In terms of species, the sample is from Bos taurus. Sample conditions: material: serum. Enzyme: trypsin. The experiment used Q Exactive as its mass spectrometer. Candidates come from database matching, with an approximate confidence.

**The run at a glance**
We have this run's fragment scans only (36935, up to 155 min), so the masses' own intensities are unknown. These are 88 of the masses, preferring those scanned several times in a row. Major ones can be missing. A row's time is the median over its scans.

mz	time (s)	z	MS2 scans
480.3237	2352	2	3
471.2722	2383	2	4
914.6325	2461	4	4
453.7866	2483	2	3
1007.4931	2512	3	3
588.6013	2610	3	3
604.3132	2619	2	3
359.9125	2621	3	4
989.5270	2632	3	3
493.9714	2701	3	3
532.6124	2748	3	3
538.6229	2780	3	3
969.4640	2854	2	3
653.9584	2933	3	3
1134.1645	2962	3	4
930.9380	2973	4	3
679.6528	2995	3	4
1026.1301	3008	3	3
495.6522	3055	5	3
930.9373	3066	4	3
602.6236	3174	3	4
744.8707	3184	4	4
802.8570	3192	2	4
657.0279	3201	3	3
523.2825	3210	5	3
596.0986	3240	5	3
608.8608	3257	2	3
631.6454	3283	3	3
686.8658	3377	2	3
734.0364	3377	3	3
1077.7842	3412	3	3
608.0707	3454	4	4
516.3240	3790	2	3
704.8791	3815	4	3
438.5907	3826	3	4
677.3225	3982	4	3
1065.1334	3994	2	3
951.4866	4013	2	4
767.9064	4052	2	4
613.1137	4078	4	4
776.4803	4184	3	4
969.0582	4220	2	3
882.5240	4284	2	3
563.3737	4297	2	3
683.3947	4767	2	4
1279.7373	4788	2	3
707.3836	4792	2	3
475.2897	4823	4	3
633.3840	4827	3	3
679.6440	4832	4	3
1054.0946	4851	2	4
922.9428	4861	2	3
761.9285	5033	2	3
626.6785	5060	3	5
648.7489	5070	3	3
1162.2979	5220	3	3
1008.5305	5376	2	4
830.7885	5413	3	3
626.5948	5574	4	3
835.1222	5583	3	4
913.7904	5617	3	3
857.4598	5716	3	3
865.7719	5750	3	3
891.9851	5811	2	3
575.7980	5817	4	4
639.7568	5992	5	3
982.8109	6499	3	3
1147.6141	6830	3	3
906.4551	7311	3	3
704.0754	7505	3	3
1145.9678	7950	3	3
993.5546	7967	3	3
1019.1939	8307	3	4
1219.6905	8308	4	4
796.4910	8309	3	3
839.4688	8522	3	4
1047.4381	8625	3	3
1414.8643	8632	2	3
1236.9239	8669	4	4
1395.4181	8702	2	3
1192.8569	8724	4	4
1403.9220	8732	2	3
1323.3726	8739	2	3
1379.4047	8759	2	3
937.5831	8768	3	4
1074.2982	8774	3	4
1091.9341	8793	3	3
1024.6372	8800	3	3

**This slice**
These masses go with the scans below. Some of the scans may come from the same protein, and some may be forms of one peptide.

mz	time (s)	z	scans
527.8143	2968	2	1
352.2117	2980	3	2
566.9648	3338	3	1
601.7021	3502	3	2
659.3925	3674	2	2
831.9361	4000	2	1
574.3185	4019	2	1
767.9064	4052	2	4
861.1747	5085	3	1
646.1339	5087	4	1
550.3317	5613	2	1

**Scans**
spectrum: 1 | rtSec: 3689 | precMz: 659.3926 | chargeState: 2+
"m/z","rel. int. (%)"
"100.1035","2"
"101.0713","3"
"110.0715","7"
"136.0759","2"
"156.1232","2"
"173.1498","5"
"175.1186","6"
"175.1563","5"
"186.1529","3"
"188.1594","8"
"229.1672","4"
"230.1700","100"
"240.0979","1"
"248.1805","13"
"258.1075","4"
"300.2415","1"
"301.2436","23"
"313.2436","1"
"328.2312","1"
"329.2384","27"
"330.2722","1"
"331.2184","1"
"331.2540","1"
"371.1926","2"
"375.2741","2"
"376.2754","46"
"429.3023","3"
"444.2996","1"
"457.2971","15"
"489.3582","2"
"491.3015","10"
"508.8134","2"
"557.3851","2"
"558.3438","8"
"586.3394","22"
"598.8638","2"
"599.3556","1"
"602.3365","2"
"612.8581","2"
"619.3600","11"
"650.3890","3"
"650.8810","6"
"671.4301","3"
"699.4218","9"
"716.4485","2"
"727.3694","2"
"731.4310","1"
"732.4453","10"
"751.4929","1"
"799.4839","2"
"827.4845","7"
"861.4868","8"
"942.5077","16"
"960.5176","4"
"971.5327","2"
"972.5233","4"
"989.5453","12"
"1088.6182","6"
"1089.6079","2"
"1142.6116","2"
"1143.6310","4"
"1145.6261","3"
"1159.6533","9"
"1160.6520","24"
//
Likeliest peptide: [TMT6plex]-VQELQDK[TMT6plex] 99%
From: Apolipoprotein A-I (APOA1, P15497)
Peak identities: 376.2754 (y1) | 491.3015 (y2) | 619.3600 (y3) | 732.4453 (y4) | 861.4868 (y5) | 989.5453 (y6) | 329.2384 (b1) | 457.2971 (b2) | 586.3394 (b3) | 699.4218 (b4) | 827.4845 (b5) | 942.5077 (b6) | 602.3365 (y3-NH3) | 971.5327 (y6-H2O) | 972.5233 (y6-NH3) | 301.2436 (a1) | 429.3023 (a2) | 558.3438 (a3) | 671.4301 (a4) | 799.4839 (a5) | 650.3890 (precursor-H2O²⁺) | 650.8810 (precursor-NH3²⁺) | 240.0979 (internal QE-H2O) | 258.1075 (internal QE) | 371.1926 (internal QEL) | 101.0713 (immonium Q) | 230.1700 (whole tag)

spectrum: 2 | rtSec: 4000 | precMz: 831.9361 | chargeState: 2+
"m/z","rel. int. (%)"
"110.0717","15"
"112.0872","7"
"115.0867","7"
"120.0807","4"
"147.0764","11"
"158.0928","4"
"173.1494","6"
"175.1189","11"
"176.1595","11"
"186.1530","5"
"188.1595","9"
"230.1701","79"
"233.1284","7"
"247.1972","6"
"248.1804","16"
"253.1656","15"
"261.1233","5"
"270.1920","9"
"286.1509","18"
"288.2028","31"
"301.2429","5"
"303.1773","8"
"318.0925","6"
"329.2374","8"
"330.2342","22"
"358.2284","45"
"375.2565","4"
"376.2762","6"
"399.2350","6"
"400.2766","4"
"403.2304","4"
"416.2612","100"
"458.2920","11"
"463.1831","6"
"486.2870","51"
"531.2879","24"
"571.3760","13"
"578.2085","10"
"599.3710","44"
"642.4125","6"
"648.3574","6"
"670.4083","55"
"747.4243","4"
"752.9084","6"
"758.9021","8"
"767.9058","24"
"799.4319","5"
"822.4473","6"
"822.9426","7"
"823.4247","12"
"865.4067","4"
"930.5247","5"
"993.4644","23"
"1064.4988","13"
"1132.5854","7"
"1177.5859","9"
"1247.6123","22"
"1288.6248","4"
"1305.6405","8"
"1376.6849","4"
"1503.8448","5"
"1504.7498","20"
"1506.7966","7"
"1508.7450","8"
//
Likeliest peptide: [TMT6plex]-QQLAPYSDDLRQ 99%
From: Apolipoprotein A-I (APOA1, P15497)
Peak identities: 147.0764 (y1) | 303.1773 (y2) | 416.2612 (y3) | 531.2879 (y4) | 993.4644 (y8) | 1064.4988 (y9) | 1177.5859 (y10) | 1305.6405 (y11) | 358.2284 (b1) | 486.2870 (b2) | 599.3710 (b3) | 670.4083 (b4) | 930.5247 (b6) | 1132.5854 (b8) | 1247.6123 (b9) | 758.9021 (b11²⁺) | 286.1509 (y2-NH3) | 399.2350 (y3-NH3) | 1288.6248 (y11-NH3) | 330.2342 (a1) | 458.2920 (a2) | 571.3760 (a3) | 642.4125 (a4) | 823.4247 (precursor-NH3²⁺) | 233.1284 (internal PY-CO) | 261.1233 (internal PY) | 270.1920 (internal LR) | 318.0925 (internal SDD) | 463.1831 (internal PYSD) | 578.2085 (internal PYSDD) | 112.0872 (immonium R-NH3) | 230.1701 (whole tag)

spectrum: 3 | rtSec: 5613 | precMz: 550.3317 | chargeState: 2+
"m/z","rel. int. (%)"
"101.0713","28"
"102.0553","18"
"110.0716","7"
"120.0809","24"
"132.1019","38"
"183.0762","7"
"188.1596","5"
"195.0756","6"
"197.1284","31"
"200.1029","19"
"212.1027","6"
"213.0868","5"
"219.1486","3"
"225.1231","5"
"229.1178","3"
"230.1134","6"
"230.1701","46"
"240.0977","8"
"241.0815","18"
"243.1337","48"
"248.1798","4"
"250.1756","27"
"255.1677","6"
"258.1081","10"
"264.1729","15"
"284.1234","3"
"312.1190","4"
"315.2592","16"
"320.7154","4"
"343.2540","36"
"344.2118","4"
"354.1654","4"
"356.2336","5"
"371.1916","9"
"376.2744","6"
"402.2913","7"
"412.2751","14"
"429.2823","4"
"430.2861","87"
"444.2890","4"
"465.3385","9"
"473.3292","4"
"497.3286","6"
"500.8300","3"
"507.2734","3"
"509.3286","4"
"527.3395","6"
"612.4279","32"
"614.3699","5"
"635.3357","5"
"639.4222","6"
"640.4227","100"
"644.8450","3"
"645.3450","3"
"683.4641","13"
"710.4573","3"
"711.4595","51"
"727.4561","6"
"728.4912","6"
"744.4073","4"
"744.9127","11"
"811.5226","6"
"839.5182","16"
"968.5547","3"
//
Likeliest peptide: [TMT6plex]-LSPLAQEL 99%
From: Apolipoprotein A-I (APOA1, P15497)
Peak identities: 132.1019 (y1) | 343.2540 (b1) | 430.2861 (b2) | 527.3395 (b3) | 640.4227 (b4) | 711.4595 (b5) | 839.5182 (b6) | 968.5547 (b7) | 243.1337 (y2-H2O) | 371.1916 (y3-H2O) | 412.2751 (b2-H2O) | 509.3286 (b3-H2O) | 315.2592 (a1) | 402.2913 (a2) | 612.4279 (a4) | 683.4641 (a5) | 811.5226 (a6) | 200.1029 (internal AQ) | 230.1134 (internal QE-CO) | 240.0977 (internal QE-H2O) | 258.1081 (internal QE) | 101.0713 (immonium Q) | 102.0553 (immonium E) | 230.1701 (whole tag)

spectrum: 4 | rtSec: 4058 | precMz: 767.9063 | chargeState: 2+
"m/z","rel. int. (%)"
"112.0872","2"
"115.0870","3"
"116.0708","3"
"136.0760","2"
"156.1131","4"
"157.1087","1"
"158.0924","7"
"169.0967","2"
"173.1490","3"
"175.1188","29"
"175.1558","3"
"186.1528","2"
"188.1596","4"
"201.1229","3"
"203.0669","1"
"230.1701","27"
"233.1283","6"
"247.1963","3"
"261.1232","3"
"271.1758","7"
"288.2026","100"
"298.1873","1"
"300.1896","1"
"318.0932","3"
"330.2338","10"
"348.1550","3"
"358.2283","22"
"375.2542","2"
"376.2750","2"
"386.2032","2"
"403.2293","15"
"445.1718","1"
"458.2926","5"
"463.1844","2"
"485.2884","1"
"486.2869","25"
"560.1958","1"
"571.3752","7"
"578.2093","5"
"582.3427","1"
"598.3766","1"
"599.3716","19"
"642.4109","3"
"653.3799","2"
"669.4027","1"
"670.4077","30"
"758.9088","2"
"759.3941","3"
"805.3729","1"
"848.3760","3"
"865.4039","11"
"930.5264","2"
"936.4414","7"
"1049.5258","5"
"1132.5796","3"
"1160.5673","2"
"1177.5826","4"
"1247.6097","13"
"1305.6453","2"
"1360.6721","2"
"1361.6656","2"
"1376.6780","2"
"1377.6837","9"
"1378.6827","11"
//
Compared with scan 2, the neutral mass is about 128.06 Da lighter. The peaks in common include scan 2's b1, b2, b3, b4, b6, b8 and b9. Shifted by that mass: that scan's y2 to 175.1188 (y1 here), y3 to 288.2026 (y2 here), y4 to 403.2293 (y3 here), y8 to 865.4039 (y7 here), y9 to 936.4414 (y8 here).
Likeliest peptide: [TMT6plex]-QQLAPYSDDLR 99%
From: Apolipoprotein A-I (APOA1, P15497)
Peak identities: 175.1188 (y1) | 288.2026 (y2) | 403.2293 (y3) | 865.4039 (y7) | 936.4414 (y8) | 1049.5258 (y9) | 1177.5826 (y10) | 358.2283 (b1) | 486.2869 (b2) | 599.3716 (b3) | 670.4077 (b4) | 930.5264 (b6) | 1132.5796 (b8) | 1247.6097 (b9) | 157.1087 (y1-H2O) | 158.0924 (y1-NH3) | 271.1758 (y2-NH3) | 386.2032 (y3-NH3) | 848.3760 (y7-NH3) | 1160.5673 (y10-NH3) | 582.3427 (b3-NH3) | 653.3799 (b4-NH3) | 330.2338 (a1) | 458.2926 (a2) | 571.3752 (a3) | 642.4109 (a4) | 759.3941 (precursor-NH3²⁺) | 169.0967 (internal AP) | 203.0669 (internal SD) | 233.1283 (internal PY-CO) | 261.1232 (internal PY) | 318.0932 (internal SDD) | 348.1550 (internal PYS) | 463.1844 (internal PYSD) | 578.2093 (internal PYSDD) | 112.0872 (immonium R-NH3) | 136.0760 (immonium Y) | 230.1701 (whole tag)

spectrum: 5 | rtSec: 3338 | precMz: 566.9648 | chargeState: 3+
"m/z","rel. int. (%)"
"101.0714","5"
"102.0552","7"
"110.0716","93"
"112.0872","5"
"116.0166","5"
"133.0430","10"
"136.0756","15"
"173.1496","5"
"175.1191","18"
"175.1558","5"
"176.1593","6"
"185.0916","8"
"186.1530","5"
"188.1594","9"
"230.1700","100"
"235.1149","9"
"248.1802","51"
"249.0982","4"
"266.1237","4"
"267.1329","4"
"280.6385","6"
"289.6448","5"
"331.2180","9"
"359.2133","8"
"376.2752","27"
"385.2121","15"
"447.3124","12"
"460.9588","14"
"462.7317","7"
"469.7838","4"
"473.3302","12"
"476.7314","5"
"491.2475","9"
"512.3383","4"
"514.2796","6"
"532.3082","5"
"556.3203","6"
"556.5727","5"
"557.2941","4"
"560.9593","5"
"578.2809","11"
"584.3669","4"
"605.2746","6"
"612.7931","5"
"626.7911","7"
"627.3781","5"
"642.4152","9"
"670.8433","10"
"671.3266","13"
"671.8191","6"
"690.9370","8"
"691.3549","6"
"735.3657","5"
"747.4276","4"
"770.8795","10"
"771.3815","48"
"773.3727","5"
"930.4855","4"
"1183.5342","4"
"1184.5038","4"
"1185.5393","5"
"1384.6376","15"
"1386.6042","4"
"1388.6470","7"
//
Likeliest peptide: [TMT6plex]-EGGGSLAEYHAK[TMT6plex] plus a sodium ion in place of a proton (+21.982 Da), site not determined 40%
From: Apolipoprotein A-I (APOA1, P15497), if the peptide is right
Peak identities: 376.2752 (y1) | 447.3124 (y2) | 584.3669 (y3) | 747.4276 (y4) | 670.8433 (y11²⁺) | 359.2133 (b1) | 626.7911 (b10²⁺) | 476.7314 (y6-NH3²⁺) | 331.2180 (a1) | 560.9593 (precursor-H2O³⁺) | 102.0552 (immonium E) | 110.0716 (immonium H) | 136.0756 (immonium Y) | 230.1700 (whole tag)

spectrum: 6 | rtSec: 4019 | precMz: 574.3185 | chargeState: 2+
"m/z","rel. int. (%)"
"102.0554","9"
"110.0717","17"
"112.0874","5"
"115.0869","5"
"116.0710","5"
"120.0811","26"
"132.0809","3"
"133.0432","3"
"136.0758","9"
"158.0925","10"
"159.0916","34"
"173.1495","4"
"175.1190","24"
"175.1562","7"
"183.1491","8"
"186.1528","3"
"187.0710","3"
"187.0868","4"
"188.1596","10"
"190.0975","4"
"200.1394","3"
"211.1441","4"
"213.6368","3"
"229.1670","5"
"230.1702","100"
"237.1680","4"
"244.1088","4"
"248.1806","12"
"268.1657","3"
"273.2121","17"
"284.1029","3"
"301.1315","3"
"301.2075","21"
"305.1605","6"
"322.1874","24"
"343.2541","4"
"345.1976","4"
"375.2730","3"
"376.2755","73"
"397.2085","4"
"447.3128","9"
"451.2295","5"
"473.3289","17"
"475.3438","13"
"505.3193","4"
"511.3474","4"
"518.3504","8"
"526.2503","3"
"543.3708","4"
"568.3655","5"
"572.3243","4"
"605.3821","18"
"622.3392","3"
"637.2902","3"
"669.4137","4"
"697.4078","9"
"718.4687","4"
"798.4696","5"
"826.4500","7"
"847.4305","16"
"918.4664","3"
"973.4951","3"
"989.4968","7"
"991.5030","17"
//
Likeliest peptide: [TMT6plex]-APLGEEFR 99%
From: Apolipoprotein A-I (APOA1, P15497)
Peak identities: 175.1190 (y1) | 322.1874 (y2) | 451.2295 (y3) | 637.2902 (y5) | 847.4305 (y7) | 301.2075 (b1) | 511.3474 (b3) | 568.3655 (b4) | 697.4078 (b5) | 826.4500 (b6) | 158.0925 (y1-NH3) | 305.1605 (y2-NH3) | 273.2121 (a1) | 669.4137 (a5) | 268.1657 (internal PLG) | 397.2085 (internal PLGE) | 526.2503 (internal PLGEE) | 102.0554 (immonium E) | 112.0874 (immonium R-NH3) | 120.0811 (immonium F) | 230.1702 (whole tag)

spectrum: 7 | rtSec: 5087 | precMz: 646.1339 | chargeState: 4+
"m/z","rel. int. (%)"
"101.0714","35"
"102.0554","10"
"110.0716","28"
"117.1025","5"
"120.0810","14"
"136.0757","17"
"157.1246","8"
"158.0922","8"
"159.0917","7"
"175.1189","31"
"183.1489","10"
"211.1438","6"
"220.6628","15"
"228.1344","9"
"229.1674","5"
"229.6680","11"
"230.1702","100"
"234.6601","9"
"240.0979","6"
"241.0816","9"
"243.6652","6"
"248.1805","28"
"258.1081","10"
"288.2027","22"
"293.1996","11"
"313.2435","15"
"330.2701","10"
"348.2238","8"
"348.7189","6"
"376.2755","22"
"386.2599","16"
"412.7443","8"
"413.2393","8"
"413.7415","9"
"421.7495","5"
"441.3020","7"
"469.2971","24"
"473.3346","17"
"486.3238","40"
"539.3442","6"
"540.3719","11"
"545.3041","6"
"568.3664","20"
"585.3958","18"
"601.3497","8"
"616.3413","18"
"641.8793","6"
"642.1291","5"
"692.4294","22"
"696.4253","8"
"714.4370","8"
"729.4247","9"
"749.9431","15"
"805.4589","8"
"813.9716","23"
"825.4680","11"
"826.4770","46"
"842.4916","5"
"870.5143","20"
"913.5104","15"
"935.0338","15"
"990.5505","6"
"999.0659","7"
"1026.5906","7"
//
Likeliest peptide: QK[TMT6plex]VQELQDK[TMT6plex]LSPLAQELR 99%
From: Apolipoprotein A-I (APOA1, P15497)
Peak identities: 175.1189 (y1) | 288.2027 (y2) | 545.3041 (y4) | 616.3413 (y5) | 729.4247 (y6) | 826.4770 (y7) | 413.7415 (y7²⁺) | 913.5104 (y8) | 1026.5906 (y9) | 692.4294 (y10²⁺) | 749.9431 (y11²⁺) | 813.9716 (y12²⁺) | 870.5143 (y13²⁺) | 935.0338 (y14²⁺) | 999.0659 (y15²⁺) | 486.3238 (b2) | 243.6652 (b2²⁺) | 585.3958 (b3) | 293.1996 (b3²⁺) | 842.4916 (b5) | 421.7495 (b5²⁺) | 158.0922 (y1-NH3) | 805.4589 (y12-NH3²⁺) | 990.5505 (y15-NH3²⁺) | 469.2971 (b2-NH3) | 234.6601 (b2-H2O²⁺) | 568.3664 (b3-NH3) | 696.4253 (b4-NH3) | 348.2238 (b4-H2O²⁺) | 348.7189 (b4-NH3²⁺) | 825.4680 (b5-NH3) | 412.7443 (b5-H2O²⁺) | 413.2393 (b5-NH3²⁺) | 101.0714 (a1) | 641.8793 (precursor-NH3⁴⁺) | 183.1489 (internal PL-CO) | 211.1438 (internal PL) | 228.1344 (internal VQ) | 240.0979 (internal QE-H2O) | 258.1081 (internal QE) | 601.3497 (internal QDK[TMT6plex]) | 714.4370 (internal K[TMT6plex]VQE) | 102.0554 (immonium E) | 230.1702 (whole tag) | 642.1291 (precursor-NH3⁴⁺ 13C)

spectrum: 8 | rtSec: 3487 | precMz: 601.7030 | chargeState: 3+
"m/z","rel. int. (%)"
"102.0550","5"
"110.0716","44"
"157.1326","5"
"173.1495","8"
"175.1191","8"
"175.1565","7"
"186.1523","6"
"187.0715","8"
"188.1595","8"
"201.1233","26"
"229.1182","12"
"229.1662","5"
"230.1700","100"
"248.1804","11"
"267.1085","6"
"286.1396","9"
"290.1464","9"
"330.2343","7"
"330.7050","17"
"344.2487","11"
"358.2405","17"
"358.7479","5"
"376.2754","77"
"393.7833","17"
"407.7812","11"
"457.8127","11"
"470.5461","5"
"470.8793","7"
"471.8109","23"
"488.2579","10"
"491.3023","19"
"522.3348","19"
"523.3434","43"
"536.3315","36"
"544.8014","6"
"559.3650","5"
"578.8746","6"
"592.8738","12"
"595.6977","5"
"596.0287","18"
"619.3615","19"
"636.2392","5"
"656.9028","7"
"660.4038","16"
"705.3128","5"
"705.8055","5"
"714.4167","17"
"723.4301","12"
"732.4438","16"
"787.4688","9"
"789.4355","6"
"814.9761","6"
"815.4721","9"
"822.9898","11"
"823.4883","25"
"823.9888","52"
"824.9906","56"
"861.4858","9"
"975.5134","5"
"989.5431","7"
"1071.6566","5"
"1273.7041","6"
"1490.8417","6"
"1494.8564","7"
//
Compared with scan 1, this peptide measures about 485.32 Da heavier. The peaks in common include that scan's y1, y2, y3, y4, y5 and y6. Moved by the same mass: that scan's b3 to 1071.6566 (b5 here).
Likeliest peptide: [TMT6plex]-QK[TMT6plex]VQELQDK[TMT6plex] 99%
From: Apolipoprotein A-I (APOA1, P15497)
Peak identities: 376.2754 (y1) | 491.3023 (y2) | 619.3615 (y3) | 732.4438 (y4) | 861.4858 (y5) | 989.5431 (y6) | 407.7812 (b3²⁺) | 471.8109 (b4²⁺) | 1071.6566 (b5) | 536.3315 (b5²⁺) | 592.8738 (b6²⁺) | 656.9028 (b7²⁺) | 714.4167 (b8²⁺) | 330.2343 (a1) | 595.6977 (precursor-H2O³⁺) | 596.0287 (precursor-NH3³⁺) | 102.0550 (immonium E) | 230.1700 (whole tag)

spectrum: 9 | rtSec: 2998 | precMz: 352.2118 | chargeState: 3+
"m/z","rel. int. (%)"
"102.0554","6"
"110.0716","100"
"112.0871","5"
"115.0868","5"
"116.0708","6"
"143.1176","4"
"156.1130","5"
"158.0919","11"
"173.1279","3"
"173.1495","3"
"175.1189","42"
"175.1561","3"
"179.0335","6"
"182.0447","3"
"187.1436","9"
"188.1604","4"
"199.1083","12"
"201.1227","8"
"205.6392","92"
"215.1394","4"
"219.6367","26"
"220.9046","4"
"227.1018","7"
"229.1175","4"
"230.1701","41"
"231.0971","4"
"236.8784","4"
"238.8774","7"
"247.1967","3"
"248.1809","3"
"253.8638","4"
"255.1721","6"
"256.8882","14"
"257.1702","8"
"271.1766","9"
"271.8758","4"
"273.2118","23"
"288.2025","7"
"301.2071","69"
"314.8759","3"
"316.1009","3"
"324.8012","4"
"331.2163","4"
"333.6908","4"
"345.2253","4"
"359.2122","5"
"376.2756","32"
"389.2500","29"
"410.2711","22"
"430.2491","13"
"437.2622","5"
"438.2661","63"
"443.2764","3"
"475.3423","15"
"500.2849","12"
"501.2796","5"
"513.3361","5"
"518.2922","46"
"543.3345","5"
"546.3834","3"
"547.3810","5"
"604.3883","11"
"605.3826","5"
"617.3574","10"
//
Likeliest peptide: [TMT6plex]-AHVETLR 99%
From: Apolipoprotein A-I (APOA1, P15497)
Peak identities: 175.1189 (y1) | 288.2025 (y2) | 389.2500 (y3) | 518.2922 (y4) | 617.3574 (y5) | 301.2071 (b1) | 438.2661 (b2) | 219.6367 (b2²⁺) | 333.6908 (b4²⁺) | 158.0919 (y1-NH3) | 271.1766 (y2-NH3) | 500.2849 (y4-H2O) | 273.2118 (a1) | 410.2711 (a2) | 187.1436 (internal TL-CO) | 201.1227 (internal VE-CO) | 215.1394 (internal TL) | 229.1175 (internal VE) | 231.0971 (internal ET) | 102.0554 (immonium E) | 110.0716 (immonium H) | 112.0871 (immonium R-NH3) | 230.1701 (whole tag)

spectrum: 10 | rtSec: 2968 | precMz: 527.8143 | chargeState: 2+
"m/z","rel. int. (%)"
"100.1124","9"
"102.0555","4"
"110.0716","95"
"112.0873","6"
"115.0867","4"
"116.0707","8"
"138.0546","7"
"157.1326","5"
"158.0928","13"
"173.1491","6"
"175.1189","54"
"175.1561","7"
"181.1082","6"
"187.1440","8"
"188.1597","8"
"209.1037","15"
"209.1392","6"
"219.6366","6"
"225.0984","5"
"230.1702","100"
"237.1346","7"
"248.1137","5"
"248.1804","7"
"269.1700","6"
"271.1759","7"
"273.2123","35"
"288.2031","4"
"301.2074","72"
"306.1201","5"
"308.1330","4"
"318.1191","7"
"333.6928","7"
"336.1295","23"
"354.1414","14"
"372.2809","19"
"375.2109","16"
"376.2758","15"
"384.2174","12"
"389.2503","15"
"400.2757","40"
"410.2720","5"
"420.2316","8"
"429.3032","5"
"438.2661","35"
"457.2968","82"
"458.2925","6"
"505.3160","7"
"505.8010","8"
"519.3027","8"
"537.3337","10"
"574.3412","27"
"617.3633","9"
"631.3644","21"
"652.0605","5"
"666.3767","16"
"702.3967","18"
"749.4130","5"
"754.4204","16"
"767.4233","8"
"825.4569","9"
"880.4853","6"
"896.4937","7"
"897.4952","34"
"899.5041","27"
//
The same neutral mass as scan 9, in a different charge state. Shared peaks include scan 9's b1, b2, b4²⁺, y1, y2, y3 and y5.
Likeliest peptide: [TMT6plex]-AHVETLR 99%
From: Apolipoprotein A-I (APOA1, P15497)
Peak identities: 175.1189 (y1) | 288.2031 (y2) | 389.2503 (y3) | 617.3633 (y5) | 754.4204 (y6) | 301.2074 (b1) | 438.2661 (b2) | 537.3337 (b3) | 666.3767 (b4) | 333.6928 (b4²⁺) | 767.4233 (b5) | 384.2174 (b5²⁺) | 158.0928 (y1-NH3) | 271.1759 (y2-NH3) | 749.4130 (b5-H2O) | 375.2109 (b5-H2O²⁺) | 273.2123 (a1) | 410.2720 (a2) | 519.3027 (precursor-NH3²⁺) | 209.1392 (internal HV-CO) | 237.1346 (internal HV) | 102.0555 (immonium E) | 110.0716 (immonium H) | 112.0873 (immonium R-NH3) | 230.1702 (whole tag)

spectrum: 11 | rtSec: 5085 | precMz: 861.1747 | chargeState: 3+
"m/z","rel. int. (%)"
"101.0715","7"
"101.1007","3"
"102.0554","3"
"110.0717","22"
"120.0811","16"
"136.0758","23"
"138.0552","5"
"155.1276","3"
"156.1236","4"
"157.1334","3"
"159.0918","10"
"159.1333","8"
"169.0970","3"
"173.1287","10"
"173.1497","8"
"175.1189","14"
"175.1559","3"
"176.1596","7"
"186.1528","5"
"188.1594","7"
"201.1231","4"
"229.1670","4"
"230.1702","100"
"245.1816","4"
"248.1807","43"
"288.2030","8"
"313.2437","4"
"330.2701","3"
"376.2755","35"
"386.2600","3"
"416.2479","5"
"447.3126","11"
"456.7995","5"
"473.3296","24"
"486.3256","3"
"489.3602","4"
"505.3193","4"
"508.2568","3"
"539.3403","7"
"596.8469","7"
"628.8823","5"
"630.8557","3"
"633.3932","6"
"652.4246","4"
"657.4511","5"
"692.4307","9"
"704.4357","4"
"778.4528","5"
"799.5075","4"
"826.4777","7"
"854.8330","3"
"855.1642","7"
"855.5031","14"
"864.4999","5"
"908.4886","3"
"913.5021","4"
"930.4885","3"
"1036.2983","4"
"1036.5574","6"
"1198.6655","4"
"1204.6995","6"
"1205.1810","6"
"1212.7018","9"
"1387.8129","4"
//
The same neutral mass as scan 7, at another charge and at about the same time. The peaks in common include that scan's b2, y1, y2, y7, y8 and y10²⁺.
Likeliest peptide: QK[TMT6plex]VQELQDK[TMT6plex]LSPLAQELR 85%
From: Apolipoprotein A-I (APOA1, P15497)
Peak identities: 175.1189 (y1) | 288.2030 (y2) | 826.4777 (y7) | 913.5021 (y8) | 692.4307 (y10²⁺) | 486.3256 (b2) | 1198.6655 (b8) | 101.0715 (a1) | 855.1642 (precursor-H2O³⁺) | 855.5031 (precursor-NH3³⁺) | 102.0554 (immonium E) | 230.1702 (whole tag)

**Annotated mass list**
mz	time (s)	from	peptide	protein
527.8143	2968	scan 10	[TMT6plex]-AHVETLR	APOA1
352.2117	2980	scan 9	[TMT6plex]-AHVETLR	APOA1
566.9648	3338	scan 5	[TMT6plex]-EGGGSLAEYHAK[TMT6plex], carrying a sodium ion in place of a proton (+21.982 Da) at an undetermined site (only a guess)	APOA1, if the peptide is right
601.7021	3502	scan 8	[TMT6plex]-QK[TMT6plex]VQELQDK[TMT6plex]	APOA1
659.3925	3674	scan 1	[TMT6plex]-VQELQDK[TMT6plex]	APOA1
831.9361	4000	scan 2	[TMT6plex]-QQLAPYSDDLRQ	APOA1
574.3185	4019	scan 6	[TMT6plex]-APLGEEFR	APOA1
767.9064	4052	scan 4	[TMT6plex]-QQLAPYSDDLR	APOA1
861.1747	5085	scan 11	QK[TMT6plex]VQELQDK[TMT6plex]LSPLAQELR	APOA1
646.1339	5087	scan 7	QK[TMT6plex]VQELQDK[TMT6plex]LSPLAQELR	APOA1
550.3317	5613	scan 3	[TMT6plex]-LSPLAQEL	APOA1

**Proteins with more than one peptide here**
- Scans 1, 2, 3, 4, 6, 7, 8, 9, 10 and 11: 8 peptides of Apolipoprotein A-I (APOA1, P15497). These scans cover residues 143-150, 155-172 and 177-195 of its 265 residues. Scan 5 may belong here too.